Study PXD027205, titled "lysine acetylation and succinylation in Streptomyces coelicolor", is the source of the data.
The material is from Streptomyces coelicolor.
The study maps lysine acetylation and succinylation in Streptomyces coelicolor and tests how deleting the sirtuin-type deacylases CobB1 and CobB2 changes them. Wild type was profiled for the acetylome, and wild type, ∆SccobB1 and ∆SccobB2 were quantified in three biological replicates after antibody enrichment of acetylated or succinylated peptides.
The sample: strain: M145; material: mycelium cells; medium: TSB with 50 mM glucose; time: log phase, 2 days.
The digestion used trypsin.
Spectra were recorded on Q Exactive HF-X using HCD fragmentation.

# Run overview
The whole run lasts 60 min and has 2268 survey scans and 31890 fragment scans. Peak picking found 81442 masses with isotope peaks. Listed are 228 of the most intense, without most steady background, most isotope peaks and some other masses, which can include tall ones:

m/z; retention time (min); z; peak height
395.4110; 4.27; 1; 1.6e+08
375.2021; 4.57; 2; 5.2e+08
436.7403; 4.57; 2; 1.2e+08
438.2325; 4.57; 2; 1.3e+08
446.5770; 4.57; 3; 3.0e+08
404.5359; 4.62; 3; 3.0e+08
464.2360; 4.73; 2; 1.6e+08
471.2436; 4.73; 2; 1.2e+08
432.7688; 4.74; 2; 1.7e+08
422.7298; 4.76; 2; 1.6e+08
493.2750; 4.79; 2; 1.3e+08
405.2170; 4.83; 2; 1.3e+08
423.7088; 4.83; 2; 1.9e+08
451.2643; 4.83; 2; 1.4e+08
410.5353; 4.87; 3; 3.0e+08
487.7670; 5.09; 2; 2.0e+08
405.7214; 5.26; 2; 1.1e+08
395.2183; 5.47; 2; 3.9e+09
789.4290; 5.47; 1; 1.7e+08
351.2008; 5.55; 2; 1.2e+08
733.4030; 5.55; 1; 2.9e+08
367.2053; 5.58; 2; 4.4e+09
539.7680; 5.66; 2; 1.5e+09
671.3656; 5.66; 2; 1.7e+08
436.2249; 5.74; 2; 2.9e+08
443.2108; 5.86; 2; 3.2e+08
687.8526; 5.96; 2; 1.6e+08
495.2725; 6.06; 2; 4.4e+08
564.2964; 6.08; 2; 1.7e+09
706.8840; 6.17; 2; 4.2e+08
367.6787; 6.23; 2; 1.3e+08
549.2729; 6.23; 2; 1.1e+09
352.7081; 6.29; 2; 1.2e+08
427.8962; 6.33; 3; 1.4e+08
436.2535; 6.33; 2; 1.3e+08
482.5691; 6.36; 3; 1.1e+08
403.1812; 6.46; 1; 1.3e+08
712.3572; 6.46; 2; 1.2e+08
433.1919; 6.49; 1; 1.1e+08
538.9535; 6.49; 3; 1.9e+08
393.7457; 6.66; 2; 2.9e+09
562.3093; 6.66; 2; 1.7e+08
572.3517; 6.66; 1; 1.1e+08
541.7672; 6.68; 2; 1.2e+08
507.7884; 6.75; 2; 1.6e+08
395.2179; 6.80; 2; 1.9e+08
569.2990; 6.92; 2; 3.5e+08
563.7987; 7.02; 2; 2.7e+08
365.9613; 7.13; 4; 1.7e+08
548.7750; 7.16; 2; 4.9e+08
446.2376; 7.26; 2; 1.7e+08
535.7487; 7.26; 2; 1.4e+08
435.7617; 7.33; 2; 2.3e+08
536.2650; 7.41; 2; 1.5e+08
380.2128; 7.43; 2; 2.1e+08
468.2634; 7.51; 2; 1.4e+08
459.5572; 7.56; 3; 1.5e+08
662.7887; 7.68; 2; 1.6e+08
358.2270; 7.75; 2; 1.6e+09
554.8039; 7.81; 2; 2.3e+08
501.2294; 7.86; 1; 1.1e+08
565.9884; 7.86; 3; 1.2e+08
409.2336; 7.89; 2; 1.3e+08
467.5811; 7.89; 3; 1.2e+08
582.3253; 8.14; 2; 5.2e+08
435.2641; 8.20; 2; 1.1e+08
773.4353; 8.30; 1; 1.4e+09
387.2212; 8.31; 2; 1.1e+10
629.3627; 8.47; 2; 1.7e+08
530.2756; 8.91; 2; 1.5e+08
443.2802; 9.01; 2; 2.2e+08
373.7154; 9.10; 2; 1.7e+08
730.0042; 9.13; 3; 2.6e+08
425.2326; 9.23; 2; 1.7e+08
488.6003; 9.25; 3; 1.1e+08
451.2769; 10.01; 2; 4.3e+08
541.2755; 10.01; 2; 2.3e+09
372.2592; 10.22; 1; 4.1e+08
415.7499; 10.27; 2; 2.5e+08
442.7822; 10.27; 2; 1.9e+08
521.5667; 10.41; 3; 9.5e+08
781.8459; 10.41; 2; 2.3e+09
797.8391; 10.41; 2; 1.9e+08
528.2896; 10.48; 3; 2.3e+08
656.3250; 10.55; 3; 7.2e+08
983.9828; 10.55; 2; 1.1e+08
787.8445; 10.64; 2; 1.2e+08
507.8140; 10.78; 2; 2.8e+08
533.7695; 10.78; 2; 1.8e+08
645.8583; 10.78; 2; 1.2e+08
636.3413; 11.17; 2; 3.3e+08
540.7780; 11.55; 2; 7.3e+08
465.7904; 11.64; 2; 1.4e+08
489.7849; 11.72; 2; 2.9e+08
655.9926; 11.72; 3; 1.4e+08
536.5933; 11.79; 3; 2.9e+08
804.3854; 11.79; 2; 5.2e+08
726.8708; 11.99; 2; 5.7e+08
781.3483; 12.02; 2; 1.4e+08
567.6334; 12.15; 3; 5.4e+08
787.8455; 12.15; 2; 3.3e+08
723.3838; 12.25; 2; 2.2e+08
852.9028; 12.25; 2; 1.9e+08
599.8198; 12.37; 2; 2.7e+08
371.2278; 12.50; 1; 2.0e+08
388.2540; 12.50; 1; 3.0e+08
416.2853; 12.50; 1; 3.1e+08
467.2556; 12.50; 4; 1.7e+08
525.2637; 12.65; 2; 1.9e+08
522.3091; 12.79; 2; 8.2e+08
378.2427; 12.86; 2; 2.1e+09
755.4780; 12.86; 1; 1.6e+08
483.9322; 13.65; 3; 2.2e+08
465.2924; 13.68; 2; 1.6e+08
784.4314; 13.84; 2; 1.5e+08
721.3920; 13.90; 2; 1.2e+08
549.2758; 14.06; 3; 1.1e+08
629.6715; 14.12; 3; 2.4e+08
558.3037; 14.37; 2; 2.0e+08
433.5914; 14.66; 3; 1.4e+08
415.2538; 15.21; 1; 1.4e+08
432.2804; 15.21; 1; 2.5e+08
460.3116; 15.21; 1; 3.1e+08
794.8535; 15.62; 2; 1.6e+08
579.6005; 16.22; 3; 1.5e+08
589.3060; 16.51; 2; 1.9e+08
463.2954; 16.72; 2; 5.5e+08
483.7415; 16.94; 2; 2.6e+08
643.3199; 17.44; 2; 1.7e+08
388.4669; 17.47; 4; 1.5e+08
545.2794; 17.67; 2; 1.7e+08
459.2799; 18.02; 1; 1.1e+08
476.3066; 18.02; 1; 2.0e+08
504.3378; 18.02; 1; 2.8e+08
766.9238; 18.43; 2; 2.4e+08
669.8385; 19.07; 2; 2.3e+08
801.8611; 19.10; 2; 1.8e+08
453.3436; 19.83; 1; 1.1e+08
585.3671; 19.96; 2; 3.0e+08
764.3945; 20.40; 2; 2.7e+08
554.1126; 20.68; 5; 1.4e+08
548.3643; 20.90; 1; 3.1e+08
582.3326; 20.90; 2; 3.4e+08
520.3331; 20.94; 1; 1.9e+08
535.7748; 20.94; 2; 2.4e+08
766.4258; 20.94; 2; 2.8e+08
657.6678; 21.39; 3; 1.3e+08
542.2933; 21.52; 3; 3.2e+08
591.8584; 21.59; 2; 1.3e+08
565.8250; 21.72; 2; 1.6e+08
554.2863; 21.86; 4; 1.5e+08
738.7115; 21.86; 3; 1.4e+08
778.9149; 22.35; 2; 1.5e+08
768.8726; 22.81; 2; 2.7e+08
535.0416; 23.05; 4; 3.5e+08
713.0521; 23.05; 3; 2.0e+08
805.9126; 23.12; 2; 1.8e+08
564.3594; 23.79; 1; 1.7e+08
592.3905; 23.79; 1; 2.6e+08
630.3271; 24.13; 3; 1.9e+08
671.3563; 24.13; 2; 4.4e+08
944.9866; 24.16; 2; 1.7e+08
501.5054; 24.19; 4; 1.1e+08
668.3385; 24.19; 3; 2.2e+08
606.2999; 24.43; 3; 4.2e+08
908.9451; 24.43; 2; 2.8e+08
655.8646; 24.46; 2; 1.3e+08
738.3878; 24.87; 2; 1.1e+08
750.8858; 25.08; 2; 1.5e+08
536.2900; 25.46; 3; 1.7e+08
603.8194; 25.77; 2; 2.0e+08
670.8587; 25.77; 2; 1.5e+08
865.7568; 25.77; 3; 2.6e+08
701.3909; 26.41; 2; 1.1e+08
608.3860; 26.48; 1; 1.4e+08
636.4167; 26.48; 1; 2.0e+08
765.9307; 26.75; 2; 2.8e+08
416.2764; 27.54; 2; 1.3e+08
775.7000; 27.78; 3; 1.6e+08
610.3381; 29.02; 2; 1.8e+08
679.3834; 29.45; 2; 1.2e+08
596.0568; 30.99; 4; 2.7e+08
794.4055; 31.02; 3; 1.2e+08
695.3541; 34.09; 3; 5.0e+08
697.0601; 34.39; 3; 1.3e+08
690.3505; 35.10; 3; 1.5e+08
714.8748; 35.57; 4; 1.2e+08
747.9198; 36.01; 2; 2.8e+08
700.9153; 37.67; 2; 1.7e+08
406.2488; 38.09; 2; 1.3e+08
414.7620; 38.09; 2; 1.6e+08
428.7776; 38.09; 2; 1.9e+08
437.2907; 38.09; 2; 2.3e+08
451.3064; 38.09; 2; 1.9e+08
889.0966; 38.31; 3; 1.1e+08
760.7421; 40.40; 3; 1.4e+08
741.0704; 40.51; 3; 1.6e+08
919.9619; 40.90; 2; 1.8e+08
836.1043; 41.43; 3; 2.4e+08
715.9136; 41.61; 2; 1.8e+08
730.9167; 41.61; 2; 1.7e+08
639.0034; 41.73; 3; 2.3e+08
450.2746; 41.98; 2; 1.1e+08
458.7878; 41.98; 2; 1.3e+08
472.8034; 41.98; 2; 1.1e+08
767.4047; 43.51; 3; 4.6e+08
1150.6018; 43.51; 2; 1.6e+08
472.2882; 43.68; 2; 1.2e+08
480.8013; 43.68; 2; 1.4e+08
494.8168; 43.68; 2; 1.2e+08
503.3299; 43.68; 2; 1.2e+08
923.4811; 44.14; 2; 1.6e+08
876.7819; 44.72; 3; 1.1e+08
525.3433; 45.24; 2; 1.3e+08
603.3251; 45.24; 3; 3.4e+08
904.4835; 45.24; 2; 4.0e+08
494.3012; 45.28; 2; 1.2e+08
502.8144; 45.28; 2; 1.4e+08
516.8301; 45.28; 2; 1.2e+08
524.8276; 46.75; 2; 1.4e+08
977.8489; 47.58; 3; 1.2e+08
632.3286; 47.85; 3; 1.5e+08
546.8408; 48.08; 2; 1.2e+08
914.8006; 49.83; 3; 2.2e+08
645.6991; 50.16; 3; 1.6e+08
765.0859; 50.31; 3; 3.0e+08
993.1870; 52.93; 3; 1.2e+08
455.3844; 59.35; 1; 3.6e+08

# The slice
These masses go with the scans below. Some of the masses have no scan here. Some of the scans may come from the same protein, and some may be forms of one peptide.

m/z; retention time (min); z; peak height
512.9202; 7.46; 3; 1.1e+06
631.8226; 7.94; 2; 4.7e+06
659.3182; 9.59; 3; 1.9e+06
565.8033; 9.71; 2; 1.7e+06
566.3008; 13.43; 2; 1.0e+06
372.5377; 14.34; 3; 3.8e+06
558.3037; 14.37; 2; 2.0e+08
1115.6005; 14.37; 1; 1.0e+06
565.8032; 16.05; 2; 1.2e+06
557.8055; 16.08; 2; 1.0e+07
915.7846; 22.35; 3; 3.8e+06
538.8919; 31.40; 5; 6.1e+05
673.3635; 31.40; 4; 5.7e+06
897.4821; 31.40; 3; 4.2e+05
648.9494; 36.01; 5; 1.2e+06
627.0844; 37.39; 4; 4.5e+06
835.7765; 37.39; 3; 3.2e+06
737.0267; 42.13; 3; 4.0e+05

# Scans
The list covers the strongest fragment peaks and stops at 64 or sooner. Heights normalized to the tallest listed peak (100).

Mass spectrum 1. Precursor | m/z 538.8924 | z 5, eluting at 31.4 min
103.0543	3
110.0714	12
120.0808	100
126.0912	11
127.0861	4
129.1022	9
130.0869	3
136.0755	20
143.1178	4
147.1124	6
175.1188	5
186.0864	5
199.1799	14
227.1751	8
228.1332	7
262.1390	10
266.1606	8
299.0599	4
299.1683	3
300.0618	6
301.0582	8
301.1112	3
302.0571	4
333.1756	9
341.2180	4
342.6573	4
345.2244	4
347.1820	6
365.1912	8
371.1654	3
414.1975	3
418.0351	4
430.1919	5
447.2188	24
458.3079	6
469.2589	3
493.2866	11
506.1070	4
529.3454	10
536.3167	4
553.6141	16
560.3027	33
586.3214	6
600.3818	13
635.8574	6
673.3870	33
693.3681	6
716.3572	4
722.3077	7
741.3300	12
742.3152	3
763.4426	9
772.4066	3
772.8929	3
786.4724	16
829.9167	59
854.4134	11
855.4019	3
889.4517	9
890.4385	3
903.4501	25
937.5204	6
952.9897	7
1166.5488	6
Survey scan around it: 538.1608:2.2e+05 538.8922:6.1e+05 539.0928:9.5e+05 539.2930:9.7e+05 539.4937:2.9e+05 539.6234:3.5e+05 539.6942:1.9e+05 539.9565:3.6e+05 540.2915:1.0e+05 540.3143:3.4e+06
Marked peaks: 147.1124: y1 +K, 262.1390: y2 +D, 333.1756: y3 +A, 447.2188: y4 +N, 560.3027: y5 +I, 673.3870: y6 +I, 786.4724: y7 +I, 228.1332: b2 +GK[+42.0106], 365.1912: b3 +H, 493.2866: b4 +K, 937.5204: b8, 586.3214: b10++ +PH, 635.8574: b11++ +V, 693.3681: b12++ +D, 772.4066: b14++ +TG, 829.9167: b15++ +D, 553.6141: b15+++, 903.4501: b16++ +F, 952.9897: b17++ +V, 129.1022: y1-H2O, 130.0869: y1-NH3, 430.1919: y4-NH3, 347.1820: b3-H2O, 186.0864: int. NA, 199.1799: int. II-CO, 227.1751: int. II, 266.1606: int. HK, 299.1683: int. INA, 301.1112: int. NAD, 341.2180: int. IIN, 414.1975: int. INAD, 110.0714: Imm-H, 120.0808: Imm-F, 126.0912: Imm-K(ac)-NH3, 136.0755: Imm-Y, 143.1178: Imm-K(ac)
Leading candidate: GK[+42.0106]HKPIYAPHVDTGDFVIIINADK
Certainty: high
Could also be: nothing close
From: Large ribosomal subunit protein uL13 (rplM, Q53874)

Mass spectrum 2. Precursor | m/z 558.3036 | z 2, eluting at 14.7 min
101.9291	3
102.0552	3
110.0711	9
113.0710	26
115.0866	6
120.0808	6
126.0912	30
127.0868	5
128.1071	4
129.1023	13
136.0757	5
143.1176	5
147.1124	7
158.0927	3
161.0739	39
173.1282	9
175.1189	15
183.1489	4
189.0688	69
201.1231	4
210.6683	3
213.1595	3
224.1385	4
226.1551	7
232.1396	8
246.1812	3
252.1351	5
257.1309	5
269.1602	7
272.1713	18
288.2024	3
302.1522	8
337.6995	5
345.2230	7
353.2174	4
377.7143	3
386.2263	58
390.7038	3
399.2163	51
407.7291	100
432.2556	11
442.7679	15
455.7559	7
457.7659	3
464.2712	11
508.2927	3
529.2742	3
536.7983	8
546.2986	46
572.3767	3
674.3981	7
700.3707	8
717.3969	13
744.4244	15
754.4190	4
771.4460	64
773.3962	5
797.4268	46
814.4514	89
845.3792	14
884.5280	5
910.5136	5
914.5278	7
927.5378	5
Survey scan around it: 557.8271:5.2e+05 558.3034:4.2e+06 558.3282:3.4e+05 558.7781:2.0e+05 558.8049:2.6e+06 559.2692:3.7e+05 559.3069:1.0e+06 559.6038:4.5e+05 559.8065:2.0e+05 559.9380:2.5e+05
Marked peaks: 175.1189: y1 +R, 232.1396: y2 +G, 345.2230: y3 +L, 432.2556: y4 +S, 546.2986: y5 +N, 717.3969: y6 +K[+43.0058], 814.4514: y7 +P, 407.7291: y7++, 927.5378: y8 +L, 464.2712: y8++, 189.0688: b2 +GM, 302.1522: b3 +L, 158.0927: y1-NH3, 529.2742: y5-NH3, 700.3707: y6-NH3, 797.4268: y7-NH3, 399.2163: y7-NH3++, 910.5136: y8-NH3, 455.7559: y8-NH3++, 161.0739: a2, 173.1282: int. SL-CO, 201.1231: int. SL, 269.1602: int. PK[+43.0058]
Leading candidate: GMLPK[+43.0058]NSLGR
Certainty: fairly high
Could also be: nothing close
From: Large ribosomal subunit protein uL13 (rplM, Q53874)

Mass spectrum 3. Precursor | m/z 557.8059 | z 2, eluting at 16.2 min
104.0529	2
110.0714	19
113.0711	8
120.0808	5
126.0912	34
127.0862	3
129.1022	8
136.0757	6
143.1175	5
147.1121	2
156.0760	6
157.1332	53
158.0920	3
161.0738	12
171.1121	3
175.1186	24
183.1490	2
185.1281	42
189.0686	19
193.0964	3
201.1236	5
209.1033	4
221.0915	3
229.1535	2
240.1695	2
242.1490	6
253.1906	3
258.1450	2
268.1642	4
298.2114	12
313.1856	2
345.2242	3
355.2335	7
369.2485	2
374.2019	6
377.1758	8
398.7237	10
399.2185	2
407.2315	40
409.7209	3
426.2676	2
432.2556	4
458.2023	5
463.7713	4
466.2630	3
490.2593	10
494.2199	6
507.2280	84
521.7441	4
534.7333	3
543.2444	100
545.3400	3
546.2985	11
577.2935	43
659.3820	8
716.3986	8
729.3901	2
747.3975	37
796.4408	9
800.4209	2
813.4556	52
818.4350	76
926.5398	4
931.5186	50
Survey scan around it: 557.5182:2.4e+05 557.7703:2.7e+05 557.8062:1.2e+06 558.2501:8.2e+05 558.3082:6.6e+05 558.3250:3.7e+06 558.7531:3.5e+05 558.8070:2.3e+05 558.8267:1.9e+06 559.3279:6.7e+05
Against scan 2, this peptide measures about 1.00 Da lighter. Shared peaks include scan 2's b2, y1, y3, y4 and y5. Moved by the same mass, divided by the ion's charge: that scan's y6 to 716.3986, y7 to 813.4556, y7++ to 407.2315, y8 to 926.5398, y8++ to 463.7713.
Marked peaks: 175.1186: y1 +R, 345.2242: y3 +LG, 432.2556: y4 +S, 546.2985: y5 +N, 716.3986: y6 +K[+42.0106], 813.4556: y7 +P, 407.2315: y7++, 926.5398: y8 +L, 463.7713: y8++, 189.0686: b2 +GM, 158.0920: y1-NH3, 161.0738: a2, 258.1450: int. SLG, 104.0529: Imm-M, 126.0912: Imm-K(ac)-NH3, 143.1175: Imm-K(ac)
Leading candidate: GMLPK[+42.0106]NSLGR
Certainty: high
Could also be: nothing close
From: Large ribosomal subunit protein uL13 (rplM, Q53874)

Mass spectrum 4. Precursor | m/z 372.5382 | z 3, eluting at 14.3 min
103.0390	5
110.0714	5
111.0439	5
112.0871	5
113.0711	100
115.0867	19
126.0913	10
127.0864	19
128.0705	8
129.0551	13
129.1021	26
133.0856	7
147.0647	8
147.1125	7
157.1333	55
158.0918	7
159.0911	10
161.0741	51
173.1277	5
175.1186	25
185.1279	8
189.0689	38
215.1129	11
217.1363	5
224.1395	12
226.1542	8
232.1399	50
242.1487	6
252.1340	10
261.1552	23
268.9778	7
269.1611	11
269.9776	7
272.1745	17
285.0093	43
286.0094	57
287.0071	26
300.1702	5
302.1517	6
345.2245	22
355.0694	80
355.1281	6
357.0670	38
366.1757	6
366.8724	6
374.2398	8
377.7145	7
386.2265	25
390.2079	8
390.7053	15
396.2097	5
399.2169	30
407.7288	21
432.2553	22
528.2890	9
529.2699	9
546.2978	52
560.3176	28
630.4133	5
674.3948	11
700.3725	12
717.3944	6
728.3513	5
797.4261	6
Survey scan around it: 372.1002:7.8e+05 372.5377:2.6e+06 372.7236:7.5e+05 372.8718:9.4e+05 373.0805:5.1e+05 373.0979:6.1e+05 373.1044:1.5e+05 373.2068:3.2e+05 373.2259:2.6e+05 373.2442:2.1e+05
Marked peaks: 175.1186: y1 +R, 232.1399: y2 +G, 345.2245: y3 +L, 432.2553: y4 +S, 546.2978: y5 +N, 189.0689: b2 +GM, 302.1517: b3 +L, 158.0918: y1-NH3, 215.1129: y2-NH3, 528.2890: y5-H2O, 529.2699: y5-NH3, 161.0741: a2, 112.0871: Imm-R-NH3, 126.0913: Imm-K(ac)-NH3
Leading candidate: GMLPK[+42.0106]NSLGR via the M+1 peak
Certainty: fairly high
Could also be: nothing close
From: Large ribosomal subunit protein uL13 (rplM, Q53874)

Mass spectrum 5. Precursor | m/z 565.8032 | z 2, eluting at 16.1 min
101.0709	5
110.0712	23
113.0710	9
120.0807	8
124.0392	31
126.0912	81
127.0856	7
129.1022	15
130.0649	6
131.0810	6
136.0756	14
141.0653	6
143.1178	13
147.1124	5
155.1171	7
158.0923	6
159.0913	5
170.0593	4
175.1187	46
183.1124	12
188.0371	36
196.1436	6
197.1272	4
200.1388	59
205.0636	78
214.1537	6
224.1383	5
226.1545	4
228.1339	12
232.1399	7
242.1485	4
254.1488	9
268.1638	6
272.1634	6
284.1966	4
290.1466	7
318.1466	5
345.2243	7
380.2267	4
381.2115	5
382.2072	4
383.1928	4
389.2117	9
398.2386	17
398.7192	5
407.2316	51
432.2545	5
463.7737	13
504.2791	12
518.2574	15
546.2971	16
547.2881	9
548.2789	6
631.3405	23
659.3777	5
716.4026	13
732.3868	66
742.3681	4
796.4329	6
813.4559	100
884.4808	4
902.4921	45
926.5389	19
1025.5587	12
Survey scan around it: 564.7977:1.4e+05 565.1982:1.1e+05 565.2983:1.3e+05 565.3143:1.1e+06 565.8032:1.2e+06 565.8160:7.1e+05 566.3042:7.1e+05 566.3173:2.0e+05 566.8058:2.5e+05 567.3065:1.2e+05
Against scan 3, the neutral mass is about 15.99 Da heavier. The peaks in common include that scan's y3, y4, y5, y6, y7, y7++, y8 and y8++. Moved by the same mass: scan 3's b2 to 205.0636.
Marked peaks: 175.1187: y1 +R, 232.1399: y2 +G, 345.2243: y3 +L, 432.2545: y4 +S, 546.2971: y5 +N, 716.4026: y6 +K[+42.0106], 813.4559: y7 +P, 407.2316: y7++, 926.5389: y8 +L, 463.7737: y8++, 205.0636: b2 +GM[+15.9949], 318.1466: b3 +L, 158.0923: y1-NH3, 796.4329: y7-NH3, 398.7192: y7-NH3++, 141.0653: b2-CH4SO, 254.1488: b3-CH4SO, 382.2072: int. PK[+42.0106]N, 126.0912: Imm-K(ac)-NH3, 143.1178: Imm-K(ac)
Leading candidate: GM[+15.9949]LPK[+42.0106]NSLGR
Certainty: high
Could also be: nothing close
From: Large ribosomal subunit protein uL13 (rplM, Q53874)

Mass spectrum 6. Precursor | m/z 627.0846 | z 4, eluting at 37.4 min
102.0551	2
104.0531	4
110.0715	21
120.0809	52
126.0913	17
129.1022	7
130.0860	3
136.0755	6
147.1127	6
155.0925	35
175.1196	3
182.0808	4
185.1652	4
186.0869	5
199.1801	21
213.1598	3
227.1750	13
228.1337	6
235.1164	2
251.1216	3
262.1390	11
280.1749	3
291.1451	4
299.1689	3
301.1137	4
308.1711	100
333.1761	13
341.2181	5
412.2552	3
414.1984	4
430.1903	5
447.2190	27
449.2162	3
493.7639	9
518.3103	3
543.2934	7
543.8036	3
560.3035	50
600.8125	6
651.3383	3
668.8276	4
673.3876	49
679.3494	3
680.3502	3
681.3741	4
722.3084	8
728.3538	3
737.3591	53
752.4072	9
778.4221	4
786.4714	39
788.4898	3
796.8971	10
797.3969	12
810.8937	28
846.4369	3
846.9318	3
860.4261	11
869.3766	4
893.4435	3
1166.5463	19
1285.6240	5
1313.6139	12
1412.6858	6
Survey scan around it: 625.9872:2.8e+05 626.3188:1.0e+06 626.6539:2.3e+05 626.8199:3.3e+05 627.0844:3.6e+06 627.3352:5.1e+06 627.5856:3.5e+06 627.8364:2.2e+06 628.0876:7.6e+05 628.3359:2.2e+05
Against scan 1, this peptide measures about 185.12 Da lighter. The peaks in common include that scan's y1, y2, y3, y4, y5, y6 and y7. Moved by the same mass, divided by the ion's charge: that scan's b4 to 308.1711 (b2 here), b8 to 752.4072 (b6 here), b10++ to 493.7639 (b8++ here), b11++ to 543.2934 (b9++ here), b12++ to 600.8125 (b10++ here).
Marked peaks: 147.1127: y1 +K, 262.1390: y2 +D, 333.1761: y3 +A, 447.2190: y4 +N, 560.3035: y5 +I, 673.3876: y6 +I, 786.4714: y7 +I, 308.1711: b2 +HK[+42.0106], 518.3103: b4 +PI, 681.3741: b5 +Y, 752.4072: b6 +A, 493.7639: b8++ +PH, 543.2934: b9++ +V, 600.8125: b10++ +D, 651.3383: b11++ +T, 737.3591: b13++ +GD, 810.8937: b14++ +F, 860.4261: b15++ +V, 129.1022: y1-H2O, 130.0860: y1-NH3, 430.1903: y4-NH3, 291.1451: b2-NH3, 728.3538: b13-H2O++, 280.1749: a2, 185.1652: int. VI-CO, 186.0869: int. NA, 199.1801: int. II-CO, 213.1598: int. VI, 227.1750: int. II, 228.1337: int. IN, 235.1164: int. PH, 299.1689: int. INA, 301.1137: int. NAD, 341.2181: int. IIN, 412.2552: int. IINA, 414.1984: int. INAD, 449.2162: int. PHVD, 110.0715: Imm-H, 120.0809: Imm-F, 126.0913: Imm-K(ac)-NH3, 136.0755: Imm-Y
Leading candidate: HK[+42.0106]PIYAPHVDTGDFVIIINADK
Certainty: high
Could also be: nothing close
From: Large ribosomal subunit protein uL13 (rplM, Q53874)

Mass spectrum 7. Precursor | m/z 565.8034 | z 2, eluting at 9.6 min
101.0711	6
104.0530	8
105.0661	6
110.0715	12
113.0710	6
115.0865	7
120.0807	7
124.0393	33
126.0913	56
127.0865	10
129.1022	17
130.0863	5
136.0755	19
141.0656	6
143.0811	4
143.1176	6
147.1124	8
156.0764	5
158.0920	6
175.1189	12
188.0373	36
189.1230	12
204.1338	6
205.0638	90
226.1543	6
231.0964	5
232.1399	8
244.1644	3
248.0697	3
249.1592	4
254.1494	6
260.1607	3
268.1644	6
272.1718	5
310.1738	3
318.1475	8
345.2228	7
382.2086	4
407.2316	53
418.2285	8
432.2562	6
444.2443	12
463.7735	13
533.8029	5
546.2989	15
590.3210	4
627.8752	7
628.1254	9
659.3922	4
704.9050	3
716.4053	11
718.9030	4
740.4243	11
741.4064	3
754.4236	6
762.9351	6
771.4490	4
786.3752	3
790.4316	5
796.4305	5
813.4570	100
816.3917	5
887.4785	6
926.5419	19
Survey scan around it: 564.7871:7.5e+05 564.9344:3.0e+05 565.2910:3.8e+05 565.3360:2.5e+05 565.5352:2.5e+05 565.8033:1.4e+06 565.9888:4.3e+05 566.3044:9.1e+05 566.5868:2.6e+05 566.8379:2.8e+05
The same precursor as scan 5, but 6 min earlier. Recurring here: scan 5's y3, y4, y5, y6, y7, y7++, y8 and y8++.
Marked peaks: 175.1189: y1 +R, 232.1399: y2 +G, 345.2228: y3 +L, 432.2562: y4 +S, 546.2989: y5 +N, 716.4053: y6 +K[+42.0106], 813.4570: y7 +P, 407.2316: y7++, 926.5419: y8 +L, 463.7735: y8++, 205.0638: b2 +GM[+15.9949], 318.1475: b3 +L, 786.3752: b7, 158.0920: y1-NH3, 796.4305: y7-NH3, 141.0656: b2-CH4SO, 254.1494: b3-CH4SO, 533.8029: precursor-CH4SO++, 268.1644: int. PK[+42.0106], 382.2086: int. PK[+42.0106]N, 104.0530: Imm-M, 126.0913: Imm-K(ac)-NH3, 143.1176: Imm-K(ac)
Leading candidate: GM[+15.9949]LPK[+42.0106]NSLGR
Certainty: high
Could also be: nothing close
From: Large ribosomal subunit protein uL13 (rplM, Q53874)

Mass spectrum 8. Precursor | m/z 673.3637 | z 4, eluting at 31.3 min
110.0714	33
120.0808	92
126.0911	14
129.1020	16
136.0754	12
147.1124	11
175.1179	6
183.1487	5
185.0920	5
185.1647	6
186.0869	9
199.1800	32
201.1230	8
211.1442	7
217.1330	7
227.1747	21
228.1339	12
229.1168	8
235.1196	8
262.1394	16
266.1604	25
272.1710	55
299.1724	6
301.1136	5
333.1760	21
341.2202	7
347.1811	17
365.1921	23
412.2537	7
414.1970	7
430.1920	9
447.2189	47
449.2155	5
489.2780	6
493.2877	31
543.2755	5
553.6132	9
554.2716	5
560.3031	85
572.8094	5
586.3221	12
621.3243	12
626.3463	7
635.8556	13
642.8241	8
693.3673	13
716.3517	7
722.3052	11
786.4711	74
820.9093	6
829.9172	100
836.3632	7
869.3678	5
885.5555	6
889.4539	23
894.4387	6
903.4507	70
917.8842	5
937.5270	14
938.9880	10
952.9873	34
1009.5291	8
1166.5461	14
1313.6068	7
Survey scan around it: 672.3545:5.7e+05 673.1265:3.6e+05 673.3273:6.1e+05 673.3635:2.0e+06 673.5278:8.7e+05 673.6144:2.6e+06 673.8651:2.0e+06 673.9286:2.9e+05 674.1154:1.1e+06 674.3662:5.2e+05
The same neutral mass as scan 1, at another charge and at about the same time. Shared peaks include scan 1's b16++, b17++, y1, y2, y3, y4, y5 and y7.
Marked peaks: 147.1124: y1 +K, 262.1394: y2 +D, 333.1760: y3 +A, 447.2189: y4 +N, 560.3031: y5 +I, 786.4711: y7 +II, 228.1339: b2 +GK[+42.0106], 365.1921: b3 +H, 493.2877: b4 +K, 937.5270: b8, 586.3221: b10++ +PH, 635.8556: b11++ +V, 693.3673: b12++ +D, 829.9172: b15++ +TGD, 553.6132: b15+++, 903.4507: b16++ +F, 952.9873: b17++ +V, 1009.5291: b18++ +I, 129.1020: y1-H2O, 430.1920: y4-NH3, 543.2755: y5-NH3, 347.1811: b3-H2O, 820.9093: b15-H2O++, 894.4387: b16-H2O++, 183.1487: int. PI-CO, 186.0869: int. NA, 199.1800: int. II-CO, 211.1442: int. PI, 227.1747: int. II, 235.1196: int. PH, 266.1604: int. HK, 299.1724: int. INA, 301.1136: int. NAD, 341.2202: int. IIN, 412.2537: int. IINA, 414.1970: int. INAD, 449.2155: int. PHVD, 110.0714: Imm-H, 120.0808: Imm-F, 126.0911: Imm-K(ac)-NH3, 136.0754: Imm-Y
Leading candidate: GK[+42.0106]HKPIYAPHVDTGDFVIIINADK
Certainty: high
Could also be: nothing close
From: Large ribosomal subunit protein uL13 (rplM, Q53874)

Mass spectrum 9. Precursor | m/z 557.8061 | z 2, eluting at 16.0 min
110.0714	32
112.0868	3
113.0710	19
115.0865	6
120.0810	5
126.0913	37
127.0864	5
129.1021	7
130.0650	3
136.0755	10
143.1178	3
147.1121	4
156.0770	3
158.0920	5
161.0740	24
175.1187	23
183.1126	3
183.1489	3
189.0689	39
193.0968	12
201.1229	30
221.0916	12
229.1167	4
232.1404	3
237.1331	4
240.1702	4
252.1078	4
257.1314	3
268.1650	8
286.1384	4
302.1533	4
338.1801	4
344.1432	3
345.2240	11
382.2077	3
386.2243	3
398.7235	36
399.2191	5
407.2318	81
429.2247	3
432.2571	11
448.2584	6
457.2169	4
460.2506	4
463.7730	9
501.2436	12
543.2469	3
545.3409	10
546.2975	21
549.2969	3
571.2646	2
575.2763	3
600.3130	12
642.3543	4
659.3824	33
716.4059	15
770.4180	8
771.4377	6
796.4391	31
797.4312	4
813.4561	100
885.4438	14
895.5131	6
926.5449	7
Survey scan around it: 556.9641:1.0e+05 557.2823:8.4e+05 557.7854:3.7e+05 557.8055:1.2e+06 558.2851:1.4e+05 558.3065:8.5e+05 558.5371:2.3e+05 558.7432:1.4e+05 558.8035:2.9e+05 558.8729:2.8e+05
The same precursor as scan 3 and at about the same time. Recurring here: that scan's y3, y4, y5, y6, y7, y7++, y8 and y8++.
Marked peaks: 175.1187: y1 +R, 232.1404: y2 +G, 345.2240: y3 +L, 432.2571: y4 +S, 546.2975: y5 +N, 716.4059: y6 +K[+42.0106], 813.4561: y7 +P, 407.2318: y7++, 926.5449: y8 +L, 463.7730: y8++, 189.0689: b2 +GM, 302.1533: b3 +L, 158.0920: y1-NH3, 161.0740: a2, 549.2969: precursor-NH3++, 183.1126: int. SL-H2O, 201.1229: int. SL, 240.1702: int. PK[+42.0106]-CO, 268.1650: int. PK[+42.0106], 382.2077: int. PK[+42.0106]N, 112.0868: Imm-R-NH3, 126.0913: Imm-K(ac)-NH3, 143.1178: Imm-K(ac)
Leading candidate: GMLPK[+42.0106]NSLGR
Certainty: high
Could also be: nothing close
From: Large ribosomal subunit protein uL13 (rplM, Q53874)

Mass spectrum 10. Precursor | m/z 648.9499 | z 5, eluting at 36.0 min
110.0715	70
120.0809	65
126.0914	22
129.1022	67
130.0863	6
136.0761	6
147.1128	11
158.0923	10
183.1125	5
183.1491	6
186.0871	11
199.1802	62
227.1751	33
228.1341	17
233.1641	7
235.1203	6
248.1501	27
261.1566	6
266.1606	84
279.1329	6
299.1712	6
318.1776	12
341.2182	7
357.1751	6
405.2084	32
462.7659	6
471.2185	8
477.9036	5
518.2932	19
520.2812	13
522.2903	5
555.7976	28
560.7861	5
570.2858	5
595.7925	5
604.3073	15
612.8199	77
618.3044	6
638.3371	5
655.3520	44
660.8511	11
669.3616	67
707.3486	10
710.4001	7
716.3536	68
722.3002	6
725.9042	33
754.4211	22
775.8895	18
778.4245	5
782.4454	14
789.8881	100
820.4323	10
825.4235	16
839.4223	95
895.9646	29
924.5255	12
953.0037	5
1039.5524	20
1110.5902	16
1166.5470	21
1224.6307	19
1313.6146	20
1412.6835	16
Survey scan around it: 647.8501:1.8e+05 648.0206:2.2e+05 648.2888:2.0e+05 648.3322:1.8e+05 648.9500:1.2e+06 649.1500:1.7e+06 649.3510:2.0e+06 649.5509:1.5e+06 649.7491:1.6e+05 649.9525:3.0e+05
Marked peaks: 147.1128: y1 +K, 261.1566: y2 +N, 318.1776: y3 +G, 405.2084: y4 +S, 518.2932: y5 +L, 655.3520: y6 +H, 754.4211: y7 +V, 924.5255: y8 +K[+42.0106], 462.7659: y8++, 1039.5524: y9 +D, 520.2812: y9++, 1110.5902: y10 +A, 555.7976: y10++, 1224.6307: y11 +N, 612.8199: y11++, 669.3616: y12++ +I, 725.9042: y13++ +I, 782.4454: y14++ +I, 266.1606: b2 +HK, 710.4001: b6, 522.2903: b9++ +PHV, 716.3536: b13++, 477.9036: b13+++, 789.8881: b14++ +F, 839.4223: b15++ +V, 895.9646: b16++ +I, 129.1022: y1-H2O, 130.0863: y1-NH3, 604.3073: y11-NH3++, 660.8511: y12-NH3++, 248.1501: b2-H2O, 707.3486: b13-H2O++, 158.0923: int. NA-CO, 186.0871: int. NA, 199.1802: int. II-CO, 227.1751: int. II, 228.1341: int. IN, 235.1203: int. PH, 299.1712: int. INA, 341.2182: int. IIN, 357.1751: int. ADK[+42.0106], 471.2185: int. NADK[+42.0106], 110.0715: Imm-H, 120.0809: Imm-F, 126.0914: Imm-K(ac)-NH3, 136.0761: Imm-Y
Leading candidate: HKPIYAPHVDTGDFVIIINADK[+42.0106]VHLSGNK
Certainty: high
Could also be: nothing close
From: Large ribosomal subunit protein uL13 (rplM, Q53874)

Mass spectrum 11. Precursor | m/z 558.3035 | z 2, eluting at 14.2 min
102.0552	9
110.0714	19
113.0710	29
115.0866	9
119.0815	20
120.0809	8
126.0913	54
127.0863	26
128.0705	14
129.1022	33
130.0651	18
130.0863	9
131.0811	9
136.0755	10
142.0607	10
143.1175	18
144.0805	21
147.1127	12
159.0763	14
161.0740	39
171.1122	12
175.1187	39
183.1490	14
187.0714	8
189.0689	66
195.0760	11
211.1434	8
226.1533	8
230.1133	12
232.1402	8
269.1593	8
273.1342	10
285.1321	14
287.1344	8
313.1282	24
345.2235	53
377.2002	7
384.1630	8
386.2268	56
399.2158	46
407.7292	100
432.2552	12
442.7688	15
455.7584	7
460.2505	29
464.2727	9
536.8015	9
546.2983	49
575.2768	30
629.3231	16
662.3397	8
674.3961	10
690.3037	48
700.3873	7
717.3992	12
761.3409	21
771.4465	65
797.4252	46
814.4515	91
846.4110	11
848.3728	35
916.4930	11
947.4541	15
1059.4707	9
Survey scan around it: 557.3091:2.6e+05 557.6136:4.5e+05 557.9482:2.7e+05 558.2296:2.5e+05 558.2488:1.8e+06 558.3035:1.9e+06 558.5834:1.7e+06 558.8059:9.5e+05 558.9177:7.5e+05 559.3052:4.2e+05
Same precursor as scan 2. Shared peaks include that scan's y2, y3, y4, y5, y6, y7, y7++ and y8++.
Marked peaks: 175.1187: y1 +R, 232.1402: y2 +G, 345.2235: y3 +L, 432.2552: y4 +S, 546.2983: y5 +N, 717.3992: y6 +K[+43.0058], 814.4515: y7 +P, 407.7292: y7++, 464.2727: y8++ +L, 189.0689: b2 +GM, 797.4252: y7-NH3, 399.2158: y7-NH3++, 455.7584: y8-NH3++, 161.0740: a2
Leading candidate: GMLPK[+43.0058]NSLGR
Certainty: fairly high
Could also be: nothing close
From: Large ribosomal subunit protein uL13 (rplM, Q53874)

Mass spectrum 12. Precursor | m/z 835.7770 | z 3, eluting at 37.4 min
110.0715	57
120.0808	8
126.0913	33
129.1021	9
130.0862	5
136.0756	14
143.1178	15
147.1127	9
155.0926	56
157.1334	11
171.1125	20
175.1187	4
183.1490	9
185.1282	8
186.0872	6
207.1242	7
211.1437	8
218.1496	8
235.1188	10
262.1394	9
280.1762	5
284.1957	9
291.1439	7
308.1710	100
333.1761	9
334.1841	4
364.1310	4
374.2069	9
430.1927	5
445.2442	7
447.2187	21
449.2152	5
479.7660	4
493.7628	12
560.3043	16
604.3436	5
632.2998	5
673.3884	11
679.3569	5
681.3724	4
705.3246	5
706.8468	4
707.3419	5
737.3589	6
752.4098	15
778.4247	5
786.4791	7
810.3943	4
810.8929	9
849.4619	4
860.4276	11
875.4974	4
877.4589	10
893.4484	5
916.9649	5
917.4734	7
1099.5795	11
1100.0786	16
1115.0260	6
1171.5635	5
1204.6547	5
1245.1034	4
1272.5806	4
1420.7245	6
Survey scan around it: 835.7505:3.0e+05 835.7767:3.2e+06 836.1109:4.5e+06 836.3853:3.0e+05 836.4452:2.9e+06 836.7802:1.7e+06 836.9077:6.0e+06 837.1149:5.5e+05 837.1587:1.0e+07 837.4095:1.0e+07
Same neutral mass as scan 6, at another charge and at about the same time. Recurring here: scan 6's b15++, y1, y2, y3, y4, y5, y6 and y7.
Marked peaks: 147.1127: y1 +K, 262.1394: y2 +D, 333.1761: y3 +A, 447.2187: y4 +N, 560.3043: y5 +I, 673.3884: y6 +I, 786.4791: y7 +I, 1204.6547: y11, 1420.7245: y13 +DT, 877.4589: y16++ +PHV, 1099.5795: y20++, 308.1710: b2 +HK[+42.0106], 681.3724: b5 +PIY, 752.4098: b6 +A, 849.4619: b7 +P, 493.7628: b8++ +H, 737.3589: b13++, 810.8929: b14++ +F, 860.4276: b15++ +V, 916.9649: b16++ +I, 129.1021: y1-H2O, 130.0862: y1-NH3, 430.1927: y4-NH3, 291.1439: b2-NH3, 280.1762: a2, 183.1490: int. PI-CO, 186.0872: int. NA, 207.1242: int. PH-CO, 211.1437: int. PI, 235.1188: int. PH, 334.1841: int. PHV, 374.2069: int. PIY, 445.2442: int. PIYA, 449.2152: int. PHVD, 679.3569: int. PIYAPH, 110.0715: Imm-H, 120.0808: Imm-F, 126.0913: Imm-K(ac)-NH3, 136.0756: Imm-Y, 143.1178: Imm-K(ac), 917.4734: b16++ 13C, 1100.0786: y20++ 13C
Leading candidate: HK[+42.0106]PIYAPHVDTGDFVIIINADK
Certainty: high
Could also be: nothing close
From: Large ribosomal subunit protein uL13 (rplM, Q53874)

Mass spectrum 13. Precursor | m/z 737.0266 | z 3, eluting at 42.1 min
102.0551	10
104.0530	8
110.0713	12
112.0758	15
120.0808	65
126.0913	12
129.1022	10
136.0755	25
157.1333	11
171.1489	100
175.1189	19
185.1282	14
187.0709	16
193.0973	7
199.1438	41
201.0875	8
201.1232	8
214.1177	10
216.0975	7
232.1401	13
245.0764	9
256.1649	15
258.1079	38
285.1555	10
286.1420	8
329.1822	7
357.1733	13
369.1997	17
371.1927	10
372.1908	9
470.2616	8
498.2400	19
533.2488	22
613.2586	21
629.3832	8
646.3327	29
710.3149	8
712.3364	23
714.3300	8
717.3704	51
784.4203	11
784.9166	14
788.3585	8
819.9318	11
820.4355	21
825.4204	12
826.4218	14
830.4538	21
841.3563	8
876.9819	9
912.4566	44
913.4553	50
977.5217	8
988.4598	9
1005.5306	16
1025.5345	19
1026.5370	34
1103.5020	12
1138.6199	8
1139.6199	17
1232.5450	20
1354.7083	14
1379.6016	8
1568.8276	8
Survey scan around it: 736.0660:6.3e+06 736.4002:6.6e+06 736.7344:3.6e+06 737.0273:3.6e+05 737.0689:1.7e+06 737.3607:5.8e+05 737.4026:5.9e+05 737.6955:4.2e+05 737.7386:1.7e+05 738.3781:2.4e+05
Marked peaks: none made
Leading candidate: unassigned

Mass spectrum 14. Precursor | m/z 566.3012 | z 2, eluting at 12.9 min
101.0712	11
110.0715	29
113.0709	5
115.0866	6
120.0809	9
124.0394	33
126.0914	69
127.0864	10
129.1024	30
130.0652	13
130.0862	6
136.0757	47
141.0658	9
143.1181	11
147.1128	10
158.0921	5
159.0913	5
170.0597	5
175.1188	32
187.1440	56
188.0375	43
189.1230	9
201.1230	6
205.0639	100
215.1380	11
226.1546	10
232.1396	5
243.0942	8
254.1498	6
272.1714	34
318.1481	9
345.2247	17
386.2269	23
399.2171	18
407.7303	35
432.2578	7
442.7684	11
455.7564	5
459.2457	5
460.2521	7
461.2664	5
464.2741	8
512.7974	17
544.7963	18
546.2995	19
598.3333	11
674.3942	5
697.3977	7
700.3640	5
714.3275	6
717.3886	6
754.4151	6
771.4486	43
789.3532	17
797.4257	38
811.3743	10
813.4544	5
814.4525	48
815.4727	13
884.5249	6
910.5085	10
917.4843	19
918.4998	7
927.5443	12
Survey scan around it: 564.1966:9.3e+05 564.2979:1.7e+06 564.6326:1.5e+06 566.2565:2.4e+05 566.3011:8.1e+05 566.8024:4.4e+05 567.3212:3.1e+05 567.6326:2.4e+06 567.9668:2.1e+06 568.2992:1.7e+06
Relative to scan 2, the neutral mass is about 16.00 Da heavier. Shared peaks include that scan's y2, y3, y4, y5, y7, y7++, y8 and y8++. Moved by the same mass: scan 2's b2 to 205.0639, b3 to 318.1481.
Marked peaks: 175.1188: y1 +R, 232.1396: y2 +G, 345.2247: y3 +L, 432.2578: y4 +S, 546.2995: y5 +N, 814.4525: y7 +PK[+43.0058], 407.7303: y7++, 927.5443: y8 +L, 464.2741: y8++, 205.0639: b2 +GM[+15.9949], 318.1481: b3 +L, 158.0921: y1-NH3, 797.4257: y7-NH3, 399.2171: y7-NH3++, 910.5085: y8-NH3, 455.7564: y8-NH3++, 141.0658: b2-CH4SO, 254.1498: b3-CH4SO
Leading candidate: GM[+15.9949]LPK[+43.0058]NSLGR
Certainty: fairly high
Could also be: nothing close
From: Large ribosomal subunit protein uL13 (rplM, Q53874)

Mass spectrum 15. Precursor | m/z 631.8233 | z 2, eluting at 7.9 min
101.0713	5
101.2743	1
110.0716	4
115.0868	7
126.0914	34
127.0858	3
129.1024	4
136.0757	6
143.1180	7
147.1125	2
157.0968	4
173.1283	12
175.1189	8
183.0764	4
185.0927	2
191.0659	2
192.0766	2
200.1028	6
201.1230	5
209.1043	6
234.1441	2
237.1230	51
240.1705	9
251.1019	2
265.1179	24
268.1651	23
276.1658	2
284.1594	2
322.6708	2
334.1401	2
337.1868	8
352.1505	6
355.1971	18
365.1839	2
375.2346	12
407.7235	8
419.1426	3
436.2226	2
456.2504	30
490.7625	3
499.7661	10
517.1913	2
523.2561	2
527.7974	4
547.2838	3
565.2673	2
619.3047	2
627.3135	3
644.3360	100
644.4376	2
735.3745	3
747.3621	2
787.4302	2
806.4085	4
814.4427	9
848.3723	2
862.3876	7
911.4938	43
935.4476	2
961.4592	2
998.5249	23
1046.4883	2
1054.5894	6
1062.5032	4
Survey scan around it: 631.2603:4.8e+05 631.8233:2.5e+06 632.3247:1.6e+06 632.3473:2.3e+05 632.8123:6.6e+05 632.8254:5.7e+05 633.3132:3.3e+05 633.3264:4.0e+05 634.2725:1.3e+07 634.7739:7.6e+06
Marked peaks: 175.1189: y1 +R, 276.1658: y2 +T, 375.2346: y3 +V, 547.2838: y5 +GD, 644.3360: y6 +P, 322.6708: y6++, 814.4427: y7 +K[+42.0106], 407.7235: y7++, 911.4938: y8 +P, 456.2504: y8++, 998.5249: y9 +S, 499.7661: y9++, 265.1179: b2 +TY, 352.1505: b3 +S, 619.3047: b5 +PK[+42.0106], 627.3135: y6-NH3, 490.7625: y9-H2O++, 334.1401: b3-H2O, 237.1230: a2, 157.0968: int. SP-CO, 173.1283: int. VT-CO, 185.0927: int. SP, 201.1230: int. VT, 240.1705: int. PK[+42.0106]-CO, 251.1019: int. YS, 268.1651: int. PK[+42.0106], 337.1868: int. SPK[+42.0106]-H2O, 355.1971: int. SPK[+42.0106], 126.0914: Imm-K(ac)-NH3, 136.0757: Imm-Y, 143.1180: Imm-K(ac)
Leading candidate: TYSPK[+42.0106]PGDVTR
Certainty: high
Could also be: nothing close
From: Large ribosomal subunit protein uL13 (rplM, Q53874)

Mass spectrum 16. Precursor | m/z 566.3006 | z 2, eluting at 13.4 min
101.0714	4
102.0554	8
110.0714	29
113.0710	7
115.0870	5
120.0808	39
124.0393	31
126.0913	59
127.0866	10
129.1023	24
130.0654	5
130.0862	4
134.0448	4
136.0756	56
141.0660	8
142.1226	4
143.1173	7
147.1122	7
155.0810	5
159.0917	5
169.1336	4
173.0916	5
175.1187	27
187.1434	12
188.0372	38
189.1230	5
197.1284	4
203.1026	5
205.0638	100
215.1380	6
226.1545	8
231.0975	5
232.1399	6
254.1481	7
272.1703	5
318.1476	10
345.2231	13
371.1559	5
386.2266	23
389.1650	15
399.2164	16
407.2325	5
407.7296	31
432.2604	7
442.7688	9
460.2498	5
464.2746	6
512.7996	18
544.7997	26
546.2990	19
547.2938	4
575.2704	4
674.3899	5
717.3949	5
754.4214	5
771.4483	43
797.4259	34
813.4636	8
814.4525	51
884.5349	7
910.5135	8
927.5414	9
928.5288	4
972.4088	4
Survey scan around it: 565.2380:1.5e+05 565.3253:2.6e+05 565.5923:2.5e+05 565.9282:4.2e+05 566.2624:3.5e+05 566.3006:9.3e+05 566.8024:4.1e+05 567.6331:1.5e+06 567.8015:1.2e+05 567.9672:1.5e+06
The same precursor as scan 14 and at about the same time. Shared peaks include that scan's y2, y3, y4, y5, y7, y7++, y8 and y8++.
Marked peaks: 175.1187: y1 +R, 232.1399: y2 +G, 345.2231: y3 +L, 432.2604: y4 +S, 546.2990: y5 +N, 717.3949: y6 +K[+43.0058], 814.4525: y7 +P, 407.7296: y7++, 927.5414: y8 +L, 464.2746: y8++, 205.0638: b2 +GM[+15.9949], 318.1476: b3 +L, 797.4259: y7-NH3, 399.2164: y7-NH3++, 910.5135: y8-NH3, 141.0660: b2-CH4SO, 254.1481: b3-CH4SO
Leading candidate: GM[+15.9949]LPK[+43.0058]NSLGR
Certainty: fairly high
Could also be: nothing close
From: Large ribosomal subunit protein uL13 (rplM, Q53874)

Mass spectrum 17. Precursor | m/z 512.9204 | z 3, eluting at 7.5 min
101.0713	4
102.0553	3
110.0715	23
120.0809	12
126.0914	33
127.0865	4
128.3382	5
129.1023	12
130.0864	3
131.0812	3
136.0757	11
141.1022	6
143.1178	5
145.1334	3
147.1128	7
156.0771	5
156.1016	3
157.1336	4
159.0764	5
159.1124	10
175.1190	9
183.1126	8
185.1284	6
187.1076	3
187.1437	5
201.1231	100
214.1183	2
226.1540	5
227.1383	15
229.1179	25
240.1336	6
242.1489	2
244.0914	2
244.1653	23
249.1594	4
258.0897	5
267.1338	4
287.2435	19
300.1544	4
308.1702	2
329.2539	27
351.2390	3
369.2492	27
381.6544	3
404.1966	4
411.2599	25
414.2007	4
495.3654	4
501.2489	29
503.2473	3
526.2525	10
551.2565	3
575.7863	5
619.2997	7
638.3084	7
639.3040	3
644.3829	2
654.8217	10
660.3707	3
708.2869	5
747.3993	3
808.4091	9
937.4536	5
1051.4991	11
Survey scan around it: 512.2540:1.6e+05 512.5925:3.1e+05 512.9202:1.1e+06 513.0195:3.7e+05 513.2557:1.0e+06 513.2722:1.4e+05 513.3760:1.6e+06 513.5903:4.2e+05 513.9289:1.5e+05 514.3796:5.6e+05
Marked peaks: 147.1128: y1 +K, 244.1653: y2 +P, 404.1966: y3 +C[+57.0215], 501.2489: y4 +P, 638.3084: y5 +H, 808.4091: y6 +K[+42.0106], 937.4536: y7 +E, 1051.4991: y8 +N, 526.2525: y8++, 575.7863: y9++ +V, 619.2997: y10++ +S, 654.8217: y11++ +A, 229.1179: b2 +DL, 300.1544: b3 +A, 129.1023: y1-H2O, 130.0864: y1-NH3, 226.1540: y2-H2O, 227.1383: y2-NH3, 201.1231: a2, 131.0812: int. AS-CO, 157.1336: int. LA-CO, 159.0764: int. AS, 159.1124: int. SV-CO, 185.1284: int. LA, 187.1076: int. SV, 214.1183: int. VN, 244.0914: int. NE, 258.0897: int. PC[+57.0215], 308.1702: int. K[+42.0106]H, 414.2007: int. NEK[+42.0106], 551.2565: int. NEK[+42.0106]H, 102.0553: Imm-E, 110.0715: Imm-H, 126.0914: Imm-K(ac)-NH3, 143.1178: Imm-K(ac)
Leading candidate: DLASVNEK[+42.0106]HPC[+57.0215]PK
Certainty: high
Could also be: nothing close
From: Penicillin-binding protein (Putative secreted protein) (SCO3157, Q9RKD0)

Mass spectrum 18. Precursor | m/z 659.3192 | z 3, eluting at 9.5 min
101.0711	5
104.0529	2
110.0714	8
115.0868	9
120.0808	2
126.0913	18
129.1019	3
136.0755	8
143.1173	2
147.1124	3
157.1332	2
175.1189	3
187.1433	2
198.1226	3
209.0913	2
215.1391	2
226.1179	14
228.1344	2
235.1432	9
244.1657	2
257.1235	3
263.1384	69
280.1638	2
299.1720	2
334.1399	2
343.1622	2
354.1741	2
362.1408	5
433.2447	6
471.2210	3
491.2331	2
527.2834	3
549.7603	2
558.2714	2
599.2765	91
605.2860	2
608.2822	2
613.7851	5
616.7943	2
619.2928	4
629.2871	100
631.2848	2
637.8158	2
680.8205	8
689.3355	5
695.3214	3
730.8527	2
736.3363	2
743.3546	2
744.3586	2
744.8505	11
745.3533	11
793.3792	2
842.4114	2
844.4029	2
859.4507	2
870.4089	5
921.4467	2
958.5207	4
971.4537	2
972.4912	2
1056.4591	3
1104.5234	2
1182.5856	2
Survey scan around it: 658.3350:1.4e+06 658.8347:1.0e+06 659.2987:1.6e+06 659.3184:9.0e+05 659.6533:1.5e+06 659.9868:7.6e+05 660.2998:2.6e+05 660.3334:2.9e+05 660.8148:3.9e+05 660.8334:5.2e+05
Marked peaks: 744.3586: y6, 263.1384: b2 +VY, 433.2447: b3 +K[+42.0106], 605.2860: b5 +GD, 870.4089: b7 +QH, 1104.5234: b9 +PH, 616.7943: b11++ +GA, 680.8205: b12++ +Q, 744.8505: b13++ +Q, 793.3792: b14++ +P, 471.2210: y4-NH3, 599.2765: y5-NH3, 613.7851: y11-NH3++, 608.2822: b11-NH3++, 736.3363: b13-NH3++, 235.1432: a2, 842.4114: a7, 198.1226: int. QP-CO, 226.1179: int. QP, 228.1344: int. K[+42.0106]G, 257.1235: int. QQ, 343.1622: int. K[+42.0106]GD, 354.1741: int. QQP, 491.2331: int. PHGAQ, 619.2928: int. PHGAQQ, 101.0711: Imm-Q, 110.0714: Imm-H, 120.0808: Imm-F, 126.0913: Imm-K(ac)-NH3, 136.0755: Imm-Y, 143.1173: Imm-K(ac), 745.3533: b13++ 13C
Leading candidate: VYK[+42.0106]GDQHPHGAQQPQPF
Certainty: high
Could also be: nothing close
From: Large ribosomal subunit protein uL13 (rplM, Q53874)

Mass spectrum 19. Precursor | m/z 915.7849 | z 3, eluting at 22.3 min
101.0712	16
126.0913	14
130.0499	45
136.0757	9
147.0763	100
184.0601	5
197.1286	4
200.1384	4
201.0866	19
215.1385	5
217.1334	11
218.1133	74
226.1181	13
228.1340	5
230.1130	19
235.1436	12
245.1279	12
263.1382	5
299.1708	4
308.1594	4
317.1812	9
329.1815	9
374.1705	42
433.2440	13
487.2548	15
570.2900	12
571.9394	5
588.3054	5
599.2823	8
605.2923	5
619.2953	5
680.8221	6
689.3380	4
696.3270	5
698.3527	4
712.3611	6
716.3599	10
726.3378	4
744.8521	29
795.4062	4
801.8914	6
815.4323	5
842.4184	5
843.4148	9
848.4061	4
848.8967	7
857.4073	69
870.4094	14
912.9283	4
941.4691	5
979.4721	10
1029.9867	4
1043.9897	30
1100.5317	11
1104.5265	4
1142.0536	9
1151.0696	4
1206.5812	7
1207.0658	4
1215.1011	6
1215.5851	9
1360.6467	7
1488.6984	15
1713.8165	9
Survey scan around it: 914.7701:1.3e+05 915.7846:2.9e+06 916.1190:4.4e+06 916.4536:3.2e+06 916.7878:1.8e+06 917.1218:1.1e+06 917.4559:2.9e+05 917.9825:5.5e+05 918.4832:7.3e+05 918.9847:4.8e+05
Against scan 18, this peptide measures about 769.40 Da heavier. Recurring here: that scan's b2, b3, b5, b7, b9, b12++ and b13++.
Marked peaks: 147.0763: y1 +Q, 218.1133: y2 +A, 317.1812: y3 +V, 263.1382: b2 +VY, 433.2440: b3 +K[+42.0106], 605.2923: b5 +GD, 870.4094: b7 +QH, 1104.5265: b9 +PH, 1360.6467: b12 +GAQ, 680.8221: b12++, 1488.6984: b13 +Q, 744.8521: b13++, 1713.8165: b15 +PQ, 857.4073: b15++, 979.4721: b17++ +PF, 1043.9897: b18++ +E, 1100.5317: b19++ +I, 130.0499: y1-NH3, 201.0866: y2-NH3, 299.1708: y3-H2O, 245.1279: b2-H2O, 848.4061: b15-H2O++, 848.8967: b15-NH3++, 1142.0536: b20-H2O++, 1206.5812: b21-NH3++, 235.1436: a2, 842.4184: a7, 197.1286: int. IT-H2O, 200.1384: int. K[+42.0106]G-CO, 215.1385: int. IT, 226.1181: int. QP, 228.1340: int. K[+42.0106]G, 230.1130: int. TQ, 329.1815: int. TQV, 374.1705: int. PFE, 487.2548: int. PFEI, 588.3054: int. PFEIT, 599.2823: int. PQPFE, 619.2953: int. PHGAQQ, 712.3611: int. PQPFEI, 716.3599: int. PFEITQ, 101.0712: Imm-Q, 126.0913: Imm-K(ac)-NH3, 136.0757: Imm-Y
Leading candidate: VYK[+42.0106]GDQHPHGAQQPQPFEITQVAQ
Certainty: high
Could also be: nothing close
From: Large ribosomal subunit protein uL13 (rplM, Q53874)

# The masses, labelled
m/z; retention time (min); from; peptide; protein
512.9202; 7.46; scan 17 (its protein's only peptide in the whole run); DLASVNEK[+42.0106]HPC[+57.0215]PK; Penicillin-binding protein (Putative secreted protein) (Q9RKD0) (rests on one peptide)
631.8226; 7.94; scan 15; TYSPK[+42.0106]PGDVTR; rplM
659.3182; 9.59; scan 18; VYK[+42.0106]GDQHPHGAQQPQPF; rplM
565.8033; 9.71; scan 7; GM[+15.9949]LPK[+42.0106]NSLGR; rplM
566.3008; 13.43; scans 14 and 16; GM[+15.9949]LPK[+43.0058]NSLGR; rplM
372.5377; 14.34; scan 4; GMLPK[+42.0106]NSLGR via the M+1 peak; rplM
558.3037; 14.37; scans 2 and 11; GMLPK[+43.0058]NSLGR; rplM
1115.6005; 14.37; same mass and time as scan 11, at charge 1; GMLPK[+43.0058]NSLGR; rplM
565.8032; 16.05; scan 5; GM[+15.9949]LPK[+42.0106]NSLGR; rplM
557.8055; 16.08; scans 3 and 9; GMLPK[+42.0106]NSLGR; rplM
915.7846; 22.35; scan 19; VYK[+42.0106]GDQHPHGAQQPQPFEITQVAQ; rplM
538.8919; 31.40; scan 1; GK[+42.0106]HKPIYAPHVDTGDFVIIINADK; rplM
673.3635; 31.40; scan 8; GK[+42.0106]HKPIYAPHVDTGDFVIIINADK; rplM
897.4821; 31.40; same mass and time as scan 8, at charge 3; GK[+42.0106]HKPIYAPHVDTGDFVIIINADK; rplM
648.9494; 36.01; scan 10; HKPIYAPHVDTGDFVIIINADK[+42.0106]VHLSGNK; rplM
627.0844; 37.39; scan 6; HK[+42.0106]PIYAPHVDTGDFVIIINADK; rplM
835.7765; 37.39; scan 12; HK[+42.0106]PIYAPHVDTGDFVIIINADK; rplM
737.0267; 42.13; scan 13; unassigned; -

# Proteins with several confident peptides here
- Scans 1, 2, 3, 4, 5, 6, 7, 8, 9, 10, 11, 12, 14, 15, 16, 18 and 19: 7 peptides of Large ribosomal subunit protein uL13 (rplM, Q53874). These scans cover residues 3-13, 38-68, 107-116 and 124-147 of its 147 residues.